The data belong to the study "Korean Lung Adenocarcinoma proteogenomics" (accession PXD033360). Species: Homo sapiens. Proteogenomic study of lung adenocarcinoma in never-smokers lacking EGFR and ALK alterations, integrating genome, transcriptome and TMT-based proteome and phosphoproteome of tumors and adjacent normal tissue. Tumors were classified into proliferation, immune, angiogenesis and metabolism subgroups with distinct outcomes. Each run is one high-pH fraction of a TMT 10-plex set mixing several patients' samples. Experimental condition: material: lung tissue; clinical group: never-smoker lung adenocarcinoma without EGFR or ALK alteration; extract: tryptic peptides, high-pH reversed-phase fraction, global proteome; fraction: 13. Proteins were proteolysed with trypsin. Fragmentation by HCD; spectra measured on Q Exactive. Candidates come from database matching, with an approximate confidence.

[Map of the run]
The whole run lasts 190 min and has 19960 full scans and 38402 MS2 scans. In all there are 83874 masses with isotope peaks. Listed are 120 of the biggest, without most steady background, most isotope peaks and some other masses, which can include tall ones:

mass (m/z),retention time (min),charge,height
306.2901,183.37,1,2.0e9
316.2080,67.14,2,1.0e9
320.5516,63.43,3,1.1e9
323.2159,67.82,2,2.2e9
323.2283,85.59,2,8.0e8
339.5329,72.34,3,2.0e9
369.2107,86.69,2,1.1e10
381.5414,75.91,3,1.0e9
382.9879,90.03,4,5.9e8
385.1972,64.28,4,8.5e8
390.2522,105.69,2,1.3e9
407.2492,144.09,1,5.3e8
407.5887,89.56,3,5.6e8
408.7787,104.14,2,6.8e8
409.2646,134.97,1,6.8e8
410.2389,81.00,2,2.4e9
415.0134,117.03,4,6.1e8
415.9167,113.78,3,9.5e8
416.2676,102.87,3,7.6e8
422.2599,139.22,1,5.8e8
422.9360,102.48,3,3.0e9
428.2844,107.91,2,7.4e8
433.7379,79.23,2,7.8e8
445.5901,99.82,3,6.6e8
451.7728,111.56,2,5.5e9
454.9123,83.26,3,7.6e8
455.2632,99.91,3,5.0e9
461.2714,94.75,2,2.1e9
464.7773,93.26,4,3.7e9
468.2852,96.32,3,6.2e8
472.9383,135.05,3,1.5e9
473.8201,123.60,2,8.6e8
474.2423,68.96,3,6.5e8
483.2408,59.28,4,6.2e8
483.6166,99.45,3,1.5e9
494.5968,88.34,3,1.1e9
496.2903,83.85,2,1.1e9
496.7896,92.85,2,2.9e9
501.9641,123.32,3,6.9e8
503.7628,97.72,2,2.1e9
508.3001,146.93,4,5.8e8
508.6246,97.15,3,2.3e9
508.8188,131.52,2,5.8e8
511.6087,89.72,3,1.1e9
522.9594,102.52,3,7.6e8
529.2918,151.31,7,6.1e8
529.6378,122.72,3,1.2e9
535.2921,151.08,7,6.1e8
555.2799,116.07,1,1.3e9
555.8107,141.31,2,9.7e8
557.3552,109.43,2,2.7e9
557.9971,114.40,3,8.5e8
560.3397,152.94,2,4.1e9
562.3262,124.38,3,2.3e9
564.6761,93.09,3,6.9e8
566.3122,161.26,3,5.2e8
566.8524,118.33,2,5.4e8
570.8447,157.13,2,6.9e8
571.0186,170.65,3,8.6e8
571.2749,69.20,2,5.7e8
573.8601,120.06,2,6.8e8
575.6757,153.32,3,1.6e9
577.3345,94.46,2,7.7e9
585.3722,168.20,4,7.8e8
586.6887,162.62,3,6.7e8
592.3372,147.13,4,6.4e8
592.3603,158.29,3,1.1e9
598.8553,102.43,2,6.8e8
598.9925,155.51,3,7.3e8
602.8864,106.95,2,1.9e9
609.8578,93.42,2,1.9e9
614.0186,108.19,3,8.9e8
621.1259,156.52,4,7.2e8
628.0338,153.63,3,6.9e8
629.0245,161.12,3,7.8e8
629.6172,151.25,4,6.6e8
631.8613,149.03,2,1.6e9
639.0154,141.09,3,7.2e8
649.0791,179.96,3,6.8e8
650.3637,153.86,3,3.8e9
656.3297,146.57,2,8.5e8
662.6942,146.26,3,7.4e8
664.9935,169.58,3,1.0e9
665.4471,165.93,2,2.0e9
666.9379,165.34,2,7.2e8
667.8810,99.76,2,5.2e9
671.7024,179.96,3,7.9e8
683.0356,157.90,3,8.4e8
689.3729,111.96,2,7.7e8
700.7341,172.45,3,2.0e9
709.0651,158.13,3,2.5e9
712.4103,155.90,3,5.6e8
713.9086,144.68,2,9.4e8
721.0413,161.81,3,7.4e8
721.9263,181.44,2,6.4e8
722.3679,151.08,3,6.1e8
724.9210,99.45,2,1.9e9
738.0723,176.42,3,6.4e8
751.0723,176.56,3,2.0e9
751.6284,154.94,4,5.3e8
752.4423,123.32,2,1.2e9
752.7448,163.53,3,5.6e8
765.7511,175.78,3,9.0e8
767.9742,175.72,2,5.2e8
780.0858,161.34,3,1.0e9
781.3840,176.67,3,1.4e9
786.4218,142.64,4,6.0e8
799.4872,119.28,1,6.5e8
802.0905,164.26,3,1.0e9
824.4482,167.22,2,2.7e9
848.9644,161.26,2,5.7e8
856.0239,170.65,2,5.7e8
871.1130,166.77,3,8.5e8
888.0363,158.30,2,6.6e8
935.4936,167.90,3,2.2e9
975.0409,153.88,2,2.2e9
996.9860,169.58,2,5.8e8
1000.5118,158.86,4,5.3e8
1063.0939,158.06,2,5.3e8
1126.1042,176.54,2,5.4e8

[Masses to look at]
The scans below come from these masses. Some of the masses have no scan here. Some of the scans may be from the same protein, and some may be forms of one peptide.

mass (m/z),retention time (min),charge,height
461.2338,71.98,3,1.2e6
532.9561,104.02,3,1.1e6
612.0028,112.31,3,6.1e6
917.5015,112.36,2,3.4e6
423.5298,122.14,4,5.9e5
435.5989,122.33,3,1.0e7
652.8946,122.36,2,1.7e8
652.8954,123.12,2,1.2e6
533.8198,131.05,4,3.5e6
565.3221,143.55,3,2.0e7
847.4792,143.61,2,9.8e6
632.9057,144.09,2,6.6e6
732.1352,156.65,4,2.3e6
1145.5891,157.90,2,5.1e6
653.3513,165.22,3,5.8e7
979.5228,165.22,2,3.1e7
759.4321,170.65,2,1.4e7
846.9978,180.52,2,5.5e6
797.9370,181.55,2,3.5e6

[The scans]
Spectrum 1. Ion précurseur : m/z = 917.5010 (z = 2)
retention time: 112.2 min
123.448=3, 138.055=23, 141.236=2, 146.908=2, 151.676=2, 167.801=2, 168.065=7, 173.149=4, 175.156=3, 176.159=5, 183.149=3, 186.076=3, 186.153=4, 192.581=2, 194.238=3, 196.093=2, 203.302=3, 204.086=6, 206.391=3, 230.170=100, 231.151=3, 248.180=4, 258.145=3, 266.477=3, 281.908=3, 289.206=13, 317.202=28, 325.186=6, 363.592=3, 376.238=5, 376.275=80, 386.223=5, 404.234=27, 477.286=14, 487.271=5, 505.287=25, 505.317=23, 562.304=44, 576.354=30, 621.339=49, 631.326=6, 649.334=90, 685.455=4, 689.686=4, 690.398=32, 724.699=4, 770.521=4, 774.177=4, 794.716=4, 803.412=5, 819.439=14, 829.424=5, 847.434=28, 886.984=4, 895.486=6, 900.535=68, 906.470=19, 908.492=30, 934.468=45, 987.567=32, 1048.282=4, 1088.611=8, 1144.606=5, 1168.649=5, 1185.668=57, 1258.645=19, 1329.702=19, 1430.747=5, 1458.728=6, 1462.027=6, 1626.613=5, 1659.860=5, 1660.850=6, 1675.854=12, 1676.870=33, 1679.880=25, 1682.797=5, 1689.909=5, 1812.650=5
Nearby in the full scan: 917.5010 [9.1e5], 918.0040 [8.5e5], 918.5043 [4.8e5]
Peak labels: y1 (376.275); y2 (505.317); y3 (576.354); y4 (690.398); y6 (900.535); y7 (987.567); y8 (1088.611); y9 (1185.668); b1 (317.202); b2 (404.234); b3 (505.287); b4 (562.304); b5 (649.334); b7 (847.434); b8 (934.468); b10 (1144.606); b11 (1258.645); b13 (1458.728); y9-NH3 (1168.649); b2-H2O (386.223); b3-H2O (487.271); b5-H2O (631.326); b7-H2O (829.424); a1 (289.206); a2 (376.238); a3 (477.286); a5 (621.339); a7 (819.439); a8 (906.470); precursor-H2O 2+ (908.492); PLN internal (325.186); whole tag (230.170)
Putative peptide: (+229.16)-SSTGSPTSPLNAEK(+229.16) - firm, 99%
From: Myosin light chain kinase, smooth muscle (MYLK, Q15746)

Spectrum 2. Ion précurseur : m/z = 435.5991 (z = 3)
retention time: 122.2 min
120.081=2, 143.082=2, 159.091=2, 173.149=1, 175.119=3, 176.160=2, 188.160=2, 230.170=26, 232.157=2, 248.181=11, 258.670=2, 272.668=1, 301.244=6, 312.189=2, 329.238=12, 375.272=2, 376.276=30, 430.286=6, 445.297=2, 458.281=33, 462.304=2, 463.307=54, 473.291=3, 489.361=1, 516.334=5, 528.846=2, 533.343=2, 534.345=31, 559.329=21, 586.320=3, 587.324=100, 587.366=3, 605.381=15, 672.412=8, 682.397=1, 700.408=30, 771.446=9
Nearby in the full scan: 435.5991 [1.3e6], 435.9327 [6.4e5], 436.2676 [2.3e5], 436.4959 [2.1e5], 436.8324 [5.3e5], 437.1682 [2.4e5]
Peak labels: y1 (376.276); y2 (463.307); y2 2+ (232.157); y3 (534.345); y4 (605.381); b1 (329.238); b2 (458.281); b3 (587.324); b4 (700.408); b5 (771.446); y2-H2O (445.297); y3-H2O (516.334); y3-H2O 2+ (258.670); y4-H2O (587.366); b4-H2O (682.397); a1 (301.244); a2 (430.286); a3 (559.329); a4 (672.412); AA internal (143.082); whole tag (230.170)
Putative peptide: (+229.16)-VEEIAASK(+229.16) - firm, 99%
From: Large ribosomal subunit protein eL20 (RPL18A, Q02543)

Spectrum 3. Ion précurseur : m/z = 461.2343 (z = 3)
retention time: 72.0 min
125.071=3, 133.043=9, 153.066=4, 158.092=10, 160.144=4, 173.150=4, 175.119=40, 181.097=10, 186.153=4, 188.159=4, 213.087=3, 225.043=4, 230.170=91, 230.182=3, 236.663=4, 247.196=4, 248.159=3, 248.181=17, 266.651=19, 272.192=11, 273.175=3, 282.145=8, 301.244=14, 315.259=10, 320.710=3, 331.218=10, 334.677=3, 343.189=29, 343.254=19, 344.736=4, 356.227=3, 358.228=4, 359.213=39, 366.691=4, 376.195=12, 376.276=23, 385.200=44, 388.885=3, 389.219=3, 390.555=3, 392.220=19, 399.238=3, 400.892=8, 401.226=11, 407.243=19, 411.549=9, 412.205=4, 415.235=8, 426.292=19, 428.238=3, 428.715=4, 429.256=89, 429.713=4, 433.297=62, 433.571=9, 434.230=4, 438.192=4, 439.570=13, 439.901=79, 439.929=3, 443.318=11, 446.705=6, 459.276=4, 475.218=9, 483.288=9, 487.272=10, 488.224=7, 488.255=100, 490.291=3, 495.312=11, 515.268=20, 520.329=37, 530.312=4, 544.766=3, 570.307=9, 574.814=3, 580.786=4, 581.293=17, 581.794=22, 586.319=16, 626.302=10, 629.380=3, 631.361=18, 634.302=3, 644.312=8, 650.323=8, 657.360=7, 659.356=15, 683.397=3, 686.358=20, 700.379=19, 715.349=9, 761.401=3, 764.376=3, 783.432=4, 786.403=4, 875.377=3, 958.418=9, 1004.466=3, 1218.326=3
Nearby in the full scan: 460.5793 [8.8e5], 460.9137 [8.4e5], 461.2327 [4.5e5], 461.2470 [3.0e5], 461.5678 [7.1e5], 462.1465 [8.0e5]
Peak labels: y1 (175.119); y2 (331.218); y4 2+ (266.651); y6 2+ (366.691); y7 2+ (446.705); b1 (343.254); b2 (490.291); b3 (650.323); y1-NH3 (158.092); y3-NH3 (428.238); y4-NH3 (515.268); y5-NH3 (644.312); y6-NH3 (715.349); y7-NH3 (875.377); y7-NH3 2+ (438.192); b2-CH4SO (426.292); b3-CH4SO (586.319); b4-CH4SO (657.360); b5-CH4SO (786.403); a1 (315.259); precursor-CH4SO 3+ (439.901); immonium C(cam) (133.043); whole tag (230.170)
Putative peptide: (+229.16)-LM(+15.99)C(+57.02)AESNRR - good, 90%
From: Complement factor D (CFD, P00746)

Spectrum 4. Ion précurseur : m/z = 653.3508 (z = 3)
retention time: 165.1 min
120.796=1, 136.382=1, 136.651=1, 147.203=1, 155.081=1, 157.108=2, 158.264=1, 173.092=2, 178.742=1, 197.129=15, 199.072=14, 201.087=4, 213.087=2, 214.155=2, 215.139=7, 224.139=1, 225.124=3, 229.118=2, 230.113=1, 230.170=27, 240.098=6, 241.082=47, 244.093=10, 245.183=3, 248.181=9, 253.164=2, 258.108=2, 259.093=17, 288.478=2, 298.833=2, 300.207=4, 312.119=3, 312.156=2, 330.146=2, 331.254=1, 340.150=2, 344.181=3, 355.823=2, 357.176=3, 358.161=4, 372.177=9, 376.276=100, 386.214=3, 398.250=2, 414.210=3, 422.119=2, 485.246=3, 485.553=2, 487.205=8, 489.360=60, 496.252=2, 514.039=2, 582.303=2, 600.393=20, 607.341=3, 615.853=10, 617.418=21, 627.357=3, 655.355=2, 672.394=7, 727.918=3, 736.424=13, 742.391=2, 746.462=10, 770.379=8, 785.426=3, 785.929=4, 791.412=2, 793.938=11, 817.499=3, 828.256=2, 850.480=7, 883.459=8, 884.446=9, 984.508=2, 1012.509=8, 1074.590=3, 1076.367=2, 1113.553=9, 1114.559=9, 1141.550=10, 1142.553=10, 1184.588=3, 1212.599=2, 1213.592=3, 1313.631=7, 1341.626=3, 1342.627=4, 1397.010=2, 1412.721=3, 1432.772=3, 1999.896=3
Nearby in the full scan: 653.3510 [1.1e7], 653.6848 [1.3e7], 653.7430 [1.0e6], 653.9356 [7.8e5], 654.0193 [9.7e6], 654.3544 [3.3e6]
Peak labels: y1 (376.276); y2 (489.360); y2 2+ (245.183); y3 (617.418); y4 (746.462); y5 (817.499); y7 (1074.590); y8 2+ (615.853); y9 2+ (672.394); y10 2+ (736.424); y11 2+ (793.938); y12 2+ (850.480); b2 (259.093); b3 (372.177); b4 (487.205); b7 (884.446); b8 (1012.509); b9 (1141.550); b11 (1341.626); y3-NH3 (600.393); y8-NH3 2+ (607.341); y10-NH3 2+ (727.918); y11-NH3 2+ (785.426); b2-H2O (241.082); a3 (344.181); a8 (984.508); a9 (1113.553); a11 (1313.631); EA-CO internal (173.092); EA internal (201.087); LD internal (229.118); QE-CO internal (230.113); QE-H2O internal (240.098); DQ internal (244.093); QE internal (258.108); ELD-H2O internal (340.150); LDQ internal (357.176); ELD internal (358.161); QLR internal (398.250); RQE internal (414.210); RQEA internal (485.246); whole tag (230.170); y11-NH3 2+ isotope (785.929); a9 isotope (1114.559); b9 isotope (1142.553); b11 isotope (1342.627)
Putative peptide: (+42.01)-SELDQLRQEAEQLK(+229.16) - firm, 99%
From: Guanine nucleotide-binding protein G(I)/G(S)/G(T) subunit beta-1 (GNB1, P62873)

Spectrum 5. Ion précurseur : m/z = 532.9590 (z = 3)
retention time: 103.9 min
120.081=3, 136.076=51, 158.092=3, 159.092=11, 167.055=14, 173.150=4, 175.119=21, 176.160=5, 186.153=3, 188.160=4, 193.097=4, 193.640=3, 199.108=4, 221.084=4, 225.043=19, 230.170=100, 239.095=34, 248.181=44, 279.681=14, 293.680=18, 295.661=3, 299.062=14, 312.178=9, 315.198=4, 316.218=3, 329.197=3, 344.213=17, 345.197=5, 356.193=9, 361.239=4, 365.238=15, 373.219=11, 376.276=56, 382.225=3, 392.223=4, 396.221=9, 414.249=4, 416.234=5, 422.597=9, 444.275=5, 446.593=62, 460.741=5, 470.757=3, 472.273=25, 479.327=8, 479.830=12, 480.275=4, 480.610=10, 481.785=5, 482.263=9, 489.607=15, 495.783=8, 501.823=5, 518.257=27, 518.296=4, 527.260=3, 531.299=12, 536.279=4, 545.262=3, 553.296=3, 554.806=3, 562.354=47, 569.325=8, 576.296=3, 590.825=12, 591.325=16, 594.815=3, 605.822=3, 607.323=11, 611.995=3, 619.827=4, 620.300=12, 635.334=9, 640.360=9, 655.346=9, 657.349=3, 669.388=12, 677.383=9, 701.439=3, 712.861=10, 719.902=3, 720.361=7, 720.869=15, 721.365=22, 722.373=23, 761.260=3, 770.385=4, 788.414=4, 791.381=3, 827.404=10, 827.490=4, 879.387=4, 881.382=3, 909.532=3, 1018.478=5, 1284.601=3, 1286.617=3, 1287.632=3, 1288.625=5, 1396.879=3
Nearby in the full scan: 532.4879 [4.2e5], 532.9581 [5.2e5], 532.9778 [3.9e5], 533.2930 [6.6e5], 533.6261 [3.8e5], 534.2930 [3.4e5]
Peak labels: y1 (175.119); y3 (373.219); y4 (536.279); y5 (607.323); y6 (770.385); y7 (827.404); y8 2+ (470.757); b1 2+ (193.640); b3 2+ (293.680); b4 2+ (329.197); b6 (827.490); b6 2+ (414.249); b7 2+ (495.783); b8 2+ (531.299); y1-NH3 (158.092); y3-NH3 (356.193); b3-NH3 (569.325); b4-NH3 (640.360); immonium Y (136.076); whole tag (230.170)
Putative peptide: (+229.16)-RAEAIGYAYPTR - good, 95%
From: UPF0764 protein C16orf89 (C16orf89, Q6UX73)

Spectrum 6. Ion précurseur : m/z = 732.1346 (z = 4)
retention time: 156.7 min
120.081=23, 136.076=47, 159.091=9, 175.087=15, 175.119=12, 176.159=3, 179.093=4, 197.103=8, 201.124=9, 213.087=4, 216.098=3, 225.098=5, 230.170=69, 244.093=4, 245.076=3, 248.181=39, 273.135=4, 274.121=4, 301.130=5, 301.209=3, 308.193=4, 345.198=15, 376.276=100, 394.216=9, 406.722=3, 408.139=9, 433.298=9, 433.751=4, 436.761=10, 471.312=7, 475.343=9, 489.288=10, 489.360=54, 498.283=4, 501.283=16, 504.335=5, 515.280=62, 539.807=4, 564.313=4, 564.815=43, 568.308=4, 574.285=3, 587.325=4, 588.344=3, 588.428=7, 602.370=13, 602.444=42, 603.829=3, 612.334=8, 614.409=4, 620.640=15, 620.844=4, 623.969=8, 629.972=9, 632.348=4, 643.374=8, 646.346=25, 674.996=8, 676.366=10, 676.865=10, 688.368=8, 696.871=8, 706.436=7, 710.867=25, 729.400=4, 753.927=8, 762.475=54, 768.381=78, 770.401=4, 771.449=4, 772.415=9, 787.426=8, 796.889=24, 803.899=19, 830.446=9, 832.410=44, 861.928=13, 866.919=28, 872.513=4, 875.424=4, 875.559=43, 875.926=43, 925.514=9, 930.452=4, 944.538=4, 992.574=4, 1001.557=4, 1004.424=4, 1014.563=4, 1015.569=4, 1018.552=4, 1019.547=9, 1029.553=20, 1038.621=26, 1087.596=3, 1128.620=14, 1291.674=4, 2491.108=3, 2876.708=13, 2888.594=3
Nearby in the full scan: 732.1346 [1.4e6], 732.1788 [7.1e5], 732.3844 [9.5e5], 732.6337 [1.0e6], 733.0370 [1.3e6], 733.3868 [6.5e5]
Peak labels: y1 (376.276); y2 (489.360); y3 (602.444); y4 (762.475); y5 (875.559); y6 (1038.621); y7 2+ (588.344); b3 (643.374); b5 (787.426); b5 2+ (394.216); b7 (1029.553); b7 2+ (515.280); b8 (1128.620); b8 2+ (564.815); b9 (1291.674); b9 2+ (646.346); b10 2+ (710.867); b11 2+ (768.381); b12 2+ (803.899); b13 2+ (832.410); b14 2+ (875.926); b15 3+ (629.972); b5-NH3 (770.401); b14-H2O 2+ (866.919); a7 (1001.557); SH-CO internal (197.103); SI internal (201.124); AGS internal (216.098); SH internal (225.098); DAG internal (244.093); ED internal (245.076); HY-CO internal (273.135); LC(+57.02) internal (274.121); HY internal (301.130); YED internal (408.139); immonium Y (136.076); whole tag (230.170)
Putative peptide: (+229.16)-RQEGSIEVYEDAGSHYLC(+57.02)LLK(+229.16) - firm, 99%
From: Myosin light chain kinase, smooth muscle (MYLK, Q15746)

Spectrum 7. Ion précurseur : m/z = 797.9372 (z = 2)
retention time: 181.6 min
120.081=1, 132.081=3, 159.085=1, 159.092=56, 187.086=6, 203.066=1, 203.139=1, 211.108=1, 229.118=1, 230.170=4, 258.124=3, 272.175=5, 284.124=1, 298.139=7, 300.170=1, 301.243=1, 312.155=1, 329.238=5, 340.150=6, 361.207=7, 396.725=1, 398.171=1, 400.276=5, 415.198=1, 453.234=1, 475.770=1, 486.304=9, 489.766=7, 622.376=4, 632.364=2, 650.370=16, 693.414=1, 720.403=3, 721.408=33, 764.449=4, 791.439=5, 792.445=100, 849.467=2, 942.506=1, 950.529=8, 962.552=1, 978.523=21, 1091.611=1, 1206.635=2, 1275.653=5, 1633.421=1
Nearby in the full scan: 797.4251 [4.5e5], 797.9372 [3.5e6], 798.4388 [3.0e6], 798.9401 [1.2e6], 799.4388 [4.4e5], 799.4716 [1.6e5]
Peak labels: y2 (203.139); b1 (329.238); b2 (400.276); b4 (650.370); b5 (721.408); b6 (792.445); b7 (978.523); b8 (1091.611); b9 (1206.635); b4-H2O (632.364); b10-H2O (1275.653); a1 (301.243); a4 (622.376); a5 (693.414); a6 (764.449); a7 (950.529); DS internal (203.066); ID internal (229.118); AW internal (258.124); WI-CO internal (272.175); WI internal (300.170); WID internal (415.198); immonium W (159.092); whole tag (230.170)
Putative peptide: (+229.16)-VASYAAWIDSVLA - firm, 99%
From: Complement factor D (CFD, P00746)

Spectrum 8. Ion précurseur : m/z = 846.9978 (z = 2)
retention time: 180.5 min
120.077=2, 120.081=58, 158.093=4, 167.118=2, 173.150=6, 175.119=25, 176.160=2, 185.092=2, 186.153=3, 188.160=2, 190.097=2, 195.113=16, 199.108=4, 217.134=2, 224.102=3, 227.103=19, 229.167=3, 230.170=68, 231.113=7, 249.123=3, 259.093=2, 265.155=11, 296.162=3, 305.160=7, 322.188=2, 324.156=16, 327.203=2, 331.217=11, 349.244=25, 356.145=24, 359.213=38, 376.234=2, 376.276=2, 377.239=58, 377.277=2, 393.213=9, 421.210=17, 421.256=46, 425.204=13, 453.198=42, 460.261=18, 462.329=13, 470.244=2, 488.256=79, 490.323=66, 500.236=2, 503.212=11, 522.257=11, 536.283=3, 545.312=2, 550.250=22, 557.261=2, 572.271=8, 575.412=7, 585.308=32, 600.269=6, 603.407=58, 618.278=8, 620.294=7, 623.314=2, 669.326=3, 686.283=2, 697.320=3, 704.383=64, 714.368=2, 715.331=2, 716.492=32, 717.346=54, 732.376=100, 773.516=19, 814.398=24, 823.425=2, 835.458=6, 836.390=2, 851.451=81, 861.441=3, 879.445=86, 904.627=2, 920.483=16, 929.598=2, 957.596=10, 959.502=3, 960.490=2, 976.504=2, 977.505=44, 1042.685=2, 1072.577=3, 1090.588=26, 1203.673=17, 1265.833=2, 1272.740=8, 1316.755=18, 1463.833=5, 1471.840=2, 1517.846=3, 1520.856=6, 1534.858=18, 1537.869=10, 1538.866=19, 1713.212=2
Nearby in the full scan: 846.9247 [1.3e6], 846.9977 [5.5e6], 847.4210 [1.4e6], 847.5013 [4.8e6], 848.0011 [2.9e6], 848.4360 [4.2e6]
Peak labels: y1 (175.119); y2 (322.188); y3 (421.256); y4 (536.283); y5 (623.314); y7 (823.425); y8 (920.483); y9 (977.505); y10 (1090.588); y11 (1203.673); y12 (1316.755); b1 (377.239); b2 (490.323); b3 (603.407); b4 (716.492); b5 (773.516); b7 (957.596); b10 (1272.740); y1-NH3 (158.093); y2-NH3 (305.160); y9-H2O (959.502); y10-H2O (1072.577); a1 (349.244); a2 (462.329); a3 (575.412); a7 (929.598); PSISD internal (500.236); immonium F (120.081); whole tag (230.170)
Putative peptide: (+229.16)-FLLLGPSISDVFR - firm, 99%
From: Neutral alpha-glucosidase AB (GANAB, Q14697)

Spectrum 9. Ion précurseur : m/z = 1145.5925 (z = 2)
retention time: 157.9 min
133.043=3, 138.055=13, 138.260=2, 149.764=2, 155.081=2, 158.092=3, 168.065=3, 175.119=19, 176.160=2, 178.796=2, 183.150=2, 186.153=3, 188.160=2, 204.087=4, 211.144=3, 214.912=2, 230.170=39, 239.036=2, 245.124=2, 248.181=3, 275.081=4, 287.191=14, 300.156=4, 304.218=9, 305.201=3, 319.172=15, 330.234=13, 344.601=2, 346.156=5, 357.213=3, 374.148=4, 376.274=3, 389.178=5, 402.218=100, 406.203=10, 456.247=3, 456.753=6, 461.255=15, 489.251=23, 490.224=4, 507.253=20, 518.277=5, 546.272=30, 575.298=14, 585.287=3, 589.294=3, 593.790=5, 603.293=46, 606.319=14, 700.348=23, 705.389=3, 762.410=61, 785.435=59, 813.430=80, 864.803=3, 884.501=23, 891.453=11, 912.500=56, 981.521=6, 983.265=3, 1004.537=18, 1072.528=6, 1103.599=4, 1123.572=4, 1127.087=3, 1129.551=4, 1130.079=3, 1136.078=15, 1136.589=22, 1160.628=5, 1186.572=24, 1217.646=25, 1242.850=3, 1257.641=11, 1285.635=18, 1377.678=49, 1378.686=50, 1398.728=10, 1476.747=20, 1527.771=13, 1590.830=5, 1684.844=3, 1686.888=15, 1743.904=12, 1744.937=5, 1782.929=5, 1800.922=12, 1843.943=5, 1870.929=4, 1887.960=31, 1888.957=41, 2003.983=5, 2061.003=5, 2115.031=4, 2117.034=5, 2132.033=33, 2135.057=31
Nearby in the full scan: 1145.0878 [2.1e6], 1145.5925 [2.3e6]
Peak labels: y1 (175.119); y3 (319.172); y4 (406.203); y5 (507.253); y6 (606.319); y7 (705.389); y8 (762.410); y9 (891.453); y10 (1004.537); y11 (1103.599); y12 (1160.628); y13 (1217.646); y14 (1377.678); y15 (1476.747); y17 (1686.888); y18 (1743.904); y19 (1800.922); y20 (1887.960); b1 (287.191); b2 (402.218); b3 (489.251); b4 (546.272); b5 (603.293); b6 (700.348); b7 (813.430); b8 (912.500); b9 (1072.528); b10 (1129.551); b11 (1186.572); b12 (1285.635); b13 (1398.728); b14 (1527.771); b17 (1782.929); y1-NH3 (158.092); y2-NH3 (245.124); y4-NH3 (389.178); y5-NH3 (490.224); y6-NH3 (589.294); y20-NH3 (1870.929); b5-H2O (585.287); a3 (461.255); a4 (518.277); a5 (575.298); a7 (785.435); a8 (884.501); a12 (1257.641); precursor-H2O 2+ (1136.078); GP internal (155.081); PL-CO internal (183.150); PL internal (211.144); C(+57.02)GG internal (275.081); LEG internal (300.156); GVVT internal (357.213); VC(+57.02)GG internal (374.148); immonium C(cam) (133.043); whole tag (230.170); precursor-H2O 2+ isotope (1136.589); y14 isotope (1378.686); y20 isotope (1888.957)
Putative peptide: (+229.16)-GDSGGPLVC(+57.02)GGVLEGVVTSGSR as its M+1 isotope - firm, 99%
From: Complement factor D (CFD, P00746)

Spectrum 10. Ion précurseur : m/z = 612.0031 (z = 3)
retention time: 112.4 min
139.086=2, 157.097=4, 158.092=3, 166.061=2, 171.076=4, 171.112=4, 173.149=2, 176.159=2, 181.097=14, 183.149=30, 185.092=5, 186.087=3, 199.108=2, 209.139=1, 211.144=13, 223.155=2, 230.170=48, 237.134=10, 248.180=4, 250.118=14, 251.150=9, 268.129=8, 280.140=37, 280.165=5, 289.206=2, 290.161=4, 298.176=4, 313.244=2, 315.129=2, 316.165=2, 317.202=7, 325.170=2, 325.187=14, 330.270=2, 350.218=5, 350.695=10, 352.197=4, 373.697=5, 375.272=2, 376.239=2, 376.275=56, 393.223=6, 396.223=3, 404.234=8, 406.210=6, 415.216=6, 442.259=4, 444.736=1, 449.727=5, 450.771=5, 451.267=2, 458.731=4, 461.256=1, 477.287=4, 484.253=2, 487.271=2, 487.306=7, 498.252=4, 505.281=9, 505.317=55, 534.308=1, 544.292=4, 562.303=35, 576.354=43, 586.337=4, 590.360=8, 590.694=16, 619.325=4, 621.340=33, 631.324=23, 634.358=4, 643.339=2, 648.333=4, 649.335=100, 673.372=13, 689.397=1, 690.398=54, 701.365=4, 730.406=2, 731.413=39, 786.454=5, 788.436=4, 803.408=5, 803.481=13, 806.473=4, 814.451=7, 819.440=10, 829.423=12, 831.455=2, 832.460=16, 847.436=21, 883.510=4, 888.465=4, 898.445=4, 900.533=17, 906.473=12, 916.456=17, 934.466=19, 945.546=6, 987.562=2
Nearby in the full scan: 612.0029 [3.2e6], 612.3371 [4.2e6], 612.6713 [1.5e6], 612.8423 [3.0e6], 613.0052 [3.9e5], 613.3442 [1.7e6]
Same neutral mass as scan 1, in a different charge state and at about the same time. Recurring here: that scan's b7, b8, y1, y2, y3, y4, y6 and y7.
Peak labels: y1 (376.275); y2 (505.317); y3 (576.354); y4 (690.398); y5 (803.481); y6 (900.533); y6 2+ (450.771); y7 (987.562); b1 (317.202); b2 (404.234); b3 (505.281); b4 (562.303); b5 (649.335); b7 (847.436); b8 (934.466); y2-H2O (487.306); y3-NH3 2+ (280.165); y4-NH3 (673.372); y5-NH3 (786.454); y6-NH3 (883.510); y6-NH3 2+ (442.259); b3-H2O (487.271); b4-H2O (544.292); b5-H2O (631.324); b7-H2O (829.423); b8-H2O (916.456); a1 (289.206); a2 (376.239); a3 (477.287); a4 (534.308); a5 (621.340); a7 (819.440); a8 (906.473); SP-CO internal (157.097); NA-CO internal (158.092); PT-CO internal (171.112); PT-H2O internal (181.097); PL-CO internal (183.149); SP internal (185.092); NA internal (186.087); PT internal (199.108); PL internal (211.144); SPL internal (298.176); NAE internal (315.129); PLN internal (325.187); PLNA internal (396.223); whole tag (230.170)
Putative peptide: (+229.16)-SSTGSPTSPLNAEK(+229.16) - firm, 99%
From: Myosin light chain kinase, smooth muscle (MYLK, Q15746)

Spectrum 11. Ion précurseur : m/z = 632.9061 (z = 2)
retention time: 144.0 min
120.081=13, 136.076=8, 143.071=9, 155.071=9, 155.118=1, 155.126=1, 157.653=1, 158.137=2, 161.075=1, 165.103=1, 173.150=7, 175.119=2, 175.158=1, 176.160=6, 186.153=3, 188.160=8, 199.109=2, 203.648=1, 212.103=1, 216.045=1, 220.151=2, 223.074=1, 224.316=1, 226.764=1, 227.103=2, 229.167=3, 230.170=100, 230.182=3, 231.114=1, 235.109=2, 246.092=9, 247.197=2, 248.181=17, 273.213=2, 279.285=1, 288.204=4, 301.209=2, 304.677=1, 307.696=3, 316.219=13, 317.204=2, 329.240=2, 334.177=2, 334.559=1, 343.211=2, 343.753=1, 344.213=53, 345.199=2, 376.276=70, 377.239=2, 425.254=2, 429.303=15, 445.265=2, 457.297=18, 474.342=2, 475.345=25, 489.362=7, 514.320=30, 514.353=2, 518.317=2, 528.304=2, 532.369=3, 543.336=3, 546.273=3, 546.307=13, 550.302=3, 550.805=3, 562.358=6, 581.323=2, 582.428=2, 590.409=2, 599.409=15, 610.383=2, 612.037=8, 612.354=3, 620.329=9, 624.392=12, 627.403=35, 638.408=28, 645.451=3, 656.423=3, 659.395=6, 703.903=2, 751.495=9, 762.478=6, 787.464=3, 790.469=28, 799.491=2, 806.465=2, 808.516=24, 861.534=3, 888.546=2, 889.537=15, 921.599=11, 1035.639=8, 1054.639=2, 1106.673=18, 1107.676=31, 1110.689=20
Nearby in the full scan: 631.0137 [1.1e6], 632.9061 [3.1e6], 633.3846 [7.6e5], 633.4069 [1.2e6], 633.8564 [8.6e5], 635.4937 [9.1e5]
Peak labels: y1 (376.276); y2 (475.345); y3 (638.408); y4 (751.495); y5 (808.516); y6 (921.599); b1 (344.213); b2 (457.297); b3 (514.320); b4 (627.403); b5 (790.469); b6 (889.537); b4-NH3 (610.383); a1 (316.219); a2 (429.303); a4 (599.409); a5 (762.478); precursor-NH3 2+ (624.392); GLY internal (334.177); immonium Y (136.076); whole tag (230.170)
Putative peptide: (+229.16)-NLGLYVK(+229.16) - firm, 99%
From: Neutral alpha-glucosidase AB (GANAB, Q14697)

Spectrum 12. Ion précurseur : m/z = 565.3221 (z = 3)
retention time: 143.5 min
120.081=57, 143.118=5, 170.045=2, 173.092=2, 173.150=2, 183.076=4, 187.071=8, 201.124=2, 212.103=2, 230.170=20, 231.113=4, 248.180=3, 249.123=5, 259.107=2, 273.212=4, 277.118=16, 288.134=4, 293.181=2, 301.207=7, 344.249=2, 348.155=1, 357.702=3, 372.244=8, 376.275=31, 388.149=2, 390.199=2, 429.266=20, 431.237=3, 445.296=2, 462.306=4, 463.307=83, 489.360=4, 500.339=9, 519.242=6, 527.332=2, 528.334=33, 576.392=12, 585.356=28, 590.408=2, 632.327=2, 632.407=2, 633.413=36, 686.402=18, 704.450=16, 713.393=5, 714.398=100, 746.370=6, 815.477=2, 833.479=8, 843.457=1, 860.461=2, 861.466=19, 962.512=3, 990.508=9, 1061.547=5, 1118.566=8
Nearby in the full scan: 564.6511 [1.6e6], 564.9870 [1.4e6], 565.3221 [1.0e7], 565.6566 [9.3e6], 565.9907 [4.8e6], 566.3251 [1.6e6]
Peak labels: y1 (376.275); y2 (463.307); y3 (576.392); y4 (633.413); y5 (704.450); b1 (301.207); b2 (372.244); b3 (429.266); b4 (528.334); b5 (585.356); b6 (714.398); b7 (861.466); b8 (990.508); b9 (1061.547); b10 (1118.566); y2-H2O (445.296); y6-H2O (815.477); b7-H2O (843.457); a1 (273.212); a2 (344.249); a4 (500.339); a6 (686.402); a8 (962.512); GE internal (187.071); IS internal (201.124); EF-CO internal (249.123); EF-H2O internal (259.107); EF internal (277.118); FEA internal (348.155); immonium F (120.081); whole tag (230.170)
Putative peptide: (+229.16)-AAGVGEFEAGISK(+229.16) - firm, 99%
From: Elongation factor 1-alpha 1 (EEF1A1, P68104) (or a close relative)

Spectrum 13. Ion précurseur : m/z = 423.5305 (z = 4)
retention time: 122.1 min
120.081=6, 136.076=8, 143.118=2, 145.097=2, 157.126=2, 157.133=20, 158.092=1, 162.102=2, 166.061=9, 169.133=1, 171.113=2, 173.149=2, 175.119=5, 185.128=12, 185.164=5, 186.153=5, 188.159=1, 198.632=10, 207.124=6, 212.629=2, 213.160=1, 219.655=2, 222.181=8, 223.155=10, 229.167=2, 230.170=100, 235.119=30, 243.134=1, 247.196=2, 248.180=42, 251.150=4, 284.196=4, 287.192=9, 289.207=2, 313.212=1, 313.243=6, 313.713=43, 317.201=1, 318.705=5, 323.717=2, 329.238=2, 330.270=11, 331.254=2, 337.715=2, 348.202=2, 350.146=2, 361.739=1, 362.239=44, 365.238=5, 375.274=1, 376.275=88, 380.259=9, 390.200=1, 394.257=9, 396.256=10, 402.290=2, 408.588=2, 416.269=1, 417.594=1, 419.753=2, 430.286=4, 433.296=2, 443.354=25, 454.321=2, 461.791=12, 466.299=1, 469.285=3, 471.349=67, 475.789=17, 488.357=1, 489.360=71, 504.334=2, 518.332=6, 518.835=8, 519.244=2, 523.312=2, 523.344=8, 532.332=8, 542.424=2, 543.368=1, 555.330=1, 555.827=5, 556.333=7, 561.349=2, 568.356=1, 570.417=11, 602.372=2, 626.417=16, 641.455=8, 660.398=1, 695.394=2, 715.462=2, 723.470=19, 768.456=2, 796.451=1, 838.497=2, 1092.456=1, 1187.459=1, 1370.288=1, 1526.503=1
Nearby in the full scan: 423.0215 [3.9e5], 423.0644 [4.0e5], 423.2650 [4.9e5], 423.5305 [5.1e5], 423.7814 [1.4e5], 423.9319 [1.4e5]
Peak labels: y1 (376.275); y2 (489.360); y3 (626.417); y3 2+ (313.713); y4 (723.470); y4 2+ (362.239); y5 (838.497); y5 2+ (419.753); y6 2+ (469.285); y8 2+ (561.349); b2 (471.349); b3 (570.417); b4 (641.455); y9-NH3 2+ (602.372); b2-NH3 (454.321); a1 (330.270); a2 (443.354); a3 (542.424); VA-CO internal (143.118); AI-CO internal (157.133); VA internal (171.113); AI internal (185.128); LV-CO internal (185.164); PH-CO internal (207.124); LV internal (213.160); HI-CO internal (223.155); PH internal (235.119); HI internal (251.150); LVA internal (284.196); PHI internal (348.202); DPH internal (350.146); whole tag (230.170)
Putative peptide: K(+229.16)LVAIVDPHIK(+229.16) - firm, 98%
From: Neutral alpha-glucosidase AB (GANAB, Q14697)

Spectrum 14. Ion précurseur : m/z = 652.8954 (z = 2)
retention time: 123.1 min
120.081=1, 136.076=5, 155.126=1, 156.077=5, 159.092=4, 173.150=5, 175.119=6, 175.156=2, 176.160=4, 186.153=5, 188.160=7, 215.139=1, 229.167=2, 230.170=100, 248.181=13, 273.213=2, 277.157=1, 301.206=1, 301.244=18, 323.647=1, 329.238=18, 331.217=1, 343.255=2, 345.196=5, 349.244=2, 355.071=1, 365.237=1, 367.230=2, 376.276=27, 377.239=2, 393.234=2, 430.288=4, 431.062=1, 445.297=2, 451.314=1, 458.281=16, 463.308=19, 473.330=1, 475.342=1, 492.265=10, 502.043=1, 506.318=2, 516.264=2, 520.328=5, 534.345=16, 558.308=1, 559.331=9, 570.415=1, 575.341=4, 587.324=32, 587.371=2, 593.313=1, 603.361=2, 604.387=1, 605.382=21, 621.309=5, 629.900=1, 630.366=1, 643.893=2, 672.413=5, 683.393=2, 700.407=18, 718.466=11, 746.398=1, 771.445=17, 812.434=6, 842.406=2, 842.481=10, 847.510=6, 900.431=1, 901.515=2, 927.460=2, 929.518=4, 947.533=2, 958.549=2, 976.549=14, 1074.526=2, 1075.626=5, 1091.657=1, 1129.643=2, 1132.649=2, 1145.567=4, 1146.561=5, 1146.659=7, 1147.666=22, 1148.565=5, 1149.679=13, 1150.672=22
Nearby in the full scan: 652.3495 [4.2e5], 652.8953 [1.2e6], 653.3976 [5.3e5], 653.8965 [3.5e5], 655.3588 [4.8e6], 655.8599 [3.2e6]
The same neutral mass as scan 2, at another charge. The peaks in common include that scan's b2, b3, b4, b5, y1, y2, y3 and y4.
Peak labels: y1 (376.276); y2 (463.308); y3 (534.345); y4 (605.382); y5 (718.466); y6 (847.510); y7 (976.549); b1 (329.238); b2 (458.281); b3 (587.324); b4 (700.407); b5 (771.445); b6 (842.481); b7 (929.518); y2-H2O (445.297); y4-H2O (587.371); y7-H2O (958.549); a1 (301.244); a2 (430.288); a3 (559.331); a4 (672.413); a7 (901.515); precursor-H2O 2+ (643.893); whole tag (230.170)
Putative peptide: (+229.16)-VEEIAASK(+229.16) - firm, 99%
From: Large ribosomal subunit protein eL20 (RPL18A, Q02543)

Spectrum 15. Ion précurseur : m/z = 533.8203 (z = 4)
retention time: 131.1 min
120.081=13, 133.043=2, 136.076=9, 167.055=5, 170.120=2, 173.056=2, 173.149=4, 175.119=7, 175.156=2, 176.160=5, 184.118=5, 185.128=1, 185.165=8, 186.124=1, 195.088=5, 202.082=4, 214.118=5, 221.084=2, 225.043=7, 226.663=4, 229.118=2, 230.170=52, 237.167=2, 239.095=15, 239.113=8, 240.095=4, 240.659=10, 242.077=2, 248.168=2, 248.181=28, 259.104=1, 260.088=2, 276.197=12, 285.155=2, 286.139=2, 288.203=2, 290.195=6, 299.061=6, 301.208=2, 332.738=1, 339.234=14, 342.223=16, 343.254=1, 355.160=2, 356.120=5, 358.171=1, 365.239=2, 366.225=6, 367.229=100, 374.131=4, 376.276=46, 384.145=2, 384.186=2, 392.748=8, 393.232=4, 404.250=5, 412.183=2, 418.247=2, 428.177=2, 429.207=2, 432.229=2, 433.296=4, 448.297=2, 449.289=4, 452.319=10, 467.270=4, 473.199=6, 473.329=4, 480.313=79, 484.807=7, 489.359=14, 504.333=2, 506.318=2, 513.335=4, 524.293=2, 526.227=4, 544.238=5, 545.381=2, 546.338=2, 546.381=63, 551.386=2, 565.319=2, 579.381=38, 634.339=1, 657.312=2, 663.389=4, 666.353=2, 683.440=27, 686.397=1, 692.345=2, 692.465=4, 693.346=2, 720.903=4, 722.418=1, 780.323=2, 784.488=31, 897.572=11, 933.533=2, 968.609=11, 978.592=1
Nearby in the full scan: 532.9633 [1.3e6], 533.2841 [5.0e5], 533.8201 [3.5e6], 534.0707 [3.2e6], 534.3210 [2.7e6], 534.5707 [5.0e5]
Peak labels: y1 (376.276); y2 (489.359); y3 (546.381); y4 (683.440); y4 2+ (342.223); y5 (784.488); y5 2+ (392.748); y6 (897.572); y6 2+ (449.289); y7 (968.609); y7 2+ (484.807); y11 2+ (663.389); y12 2+ (720.903); b1 (367.229); b1 2+ (184.118); b2 (480.313); b2 2+ (240.659); b3 (579.381); b3 2+ (290.195); b4 (692.465); b5 2+ (404.250); b7-H2O (933.533); b7-H2O 2+ (467.270); b8-H2O 2+ (524.293); a1 (339.234); a2 (452.319); a3 (551.386); DG internal (173.056); AI internal (185.128); NV-CO internal (186.124); HG internal (195.088); SN internal (202.082); NV internal (214.118); ID internal (229.118); TH internal (239.113); DGS-H2O internal (242.077); GSN internal (259.104); DGS internal (260.088); NVA internal (285.155); IDG internal (286.139); GSNV internal (358.171); DGSN internal (374.131); whole tag (230.170)
Putative peptide: (+229.16)-HIVIDGSNVAITHGLK(+229.16) - firm, 99%
From: NEDD4-binding protein 1 (N4BP1, O75113)

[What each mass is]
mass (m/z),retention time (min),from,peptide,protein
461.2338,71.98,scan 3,(+229.16)-LM(+15.99)C(+57.02)AESNRR,CFD
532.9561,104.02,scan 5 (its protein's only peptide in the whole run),(+229.16)-RAEAIGYAYPTR,C16orf89 (rests on one peptide)
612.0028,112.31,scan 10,(+229.16)-SSTGSPTSPLNAEK(+229.16),MYLK
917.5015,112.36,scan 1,(+229.16)-SSTGSPTSPLNAEK(+229.16),MYLK
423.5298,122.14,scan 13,K(+229.16)LVAIVDPHIK(+229.16),GANAB
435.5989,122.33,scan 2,(+229.16)-VEEIAASK(+229.16),RPL18A
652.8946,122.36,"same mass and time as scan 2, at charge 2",(+229.16)-VEEIAASK(+229.16),RPL18A
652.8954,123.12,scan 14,(+229.16)-VEEIAASK(+229.16),RPL18A
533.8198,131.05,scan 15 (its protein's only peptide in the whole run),(+229.16)-HIVIDGSNVAITHGLK(+229.16),N4BP1 (rests on one peptide)
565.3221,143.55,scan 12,(+229.16)-AAGVGEFEAGISK(+229.16),EEF1A1 (or a close relative)
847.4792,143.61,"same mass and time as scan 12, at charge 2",(+229.16)-AAGVGEFEAGISK(+229.16),EEF1A1 (or a close relative)
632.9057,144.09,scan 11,(+229.16)-NLGLYVK(+229.16),GANAB
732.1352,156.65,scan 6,(+229.16)-RQEGSIEVYEDAGSHYLC(+57.02)LLK(+229.16),MYLK
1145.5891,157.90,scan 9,(+229.16)-GDSGGPLVC(+57.02)GGVLEGVVTSGSR as its M+1 isotope,CFD
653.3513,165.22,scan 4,(+42.01)-SELDQLRQEAEQLK(+229.16),GNB1
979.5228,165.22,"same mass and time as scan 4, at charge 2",(+42.01)-SELDQLRQEAEQLK(+229.16),GNB1
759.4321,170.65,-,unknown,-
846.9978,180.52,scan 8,(+229.16)-FLLLGPSISDVFR,GANAB
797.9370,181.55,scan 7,(+229.16)-VASYAAWIDSVLA,CFD

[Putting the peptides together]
- Scans 1, 6 and 10: 2 peptides of Myosin light chain kinase, smooth muscle (MYLK, Q15746). These scans cover residues 456-476 and 1772-1785 of its 1914 residues.
- Scans 3, 7 and 9: 3 peptides of Complement factor D (CFD, P00746). These scans cover residues 193-201, 206-227 and 241-253 of its 253 residues.
- Scans 8, 11 and 13: 3 peptides of Neutral alpha-glucosidase AB (GANAB, Q14697). These scans cover residues 365-377, 462-472 and 485-491 of its 944 residues.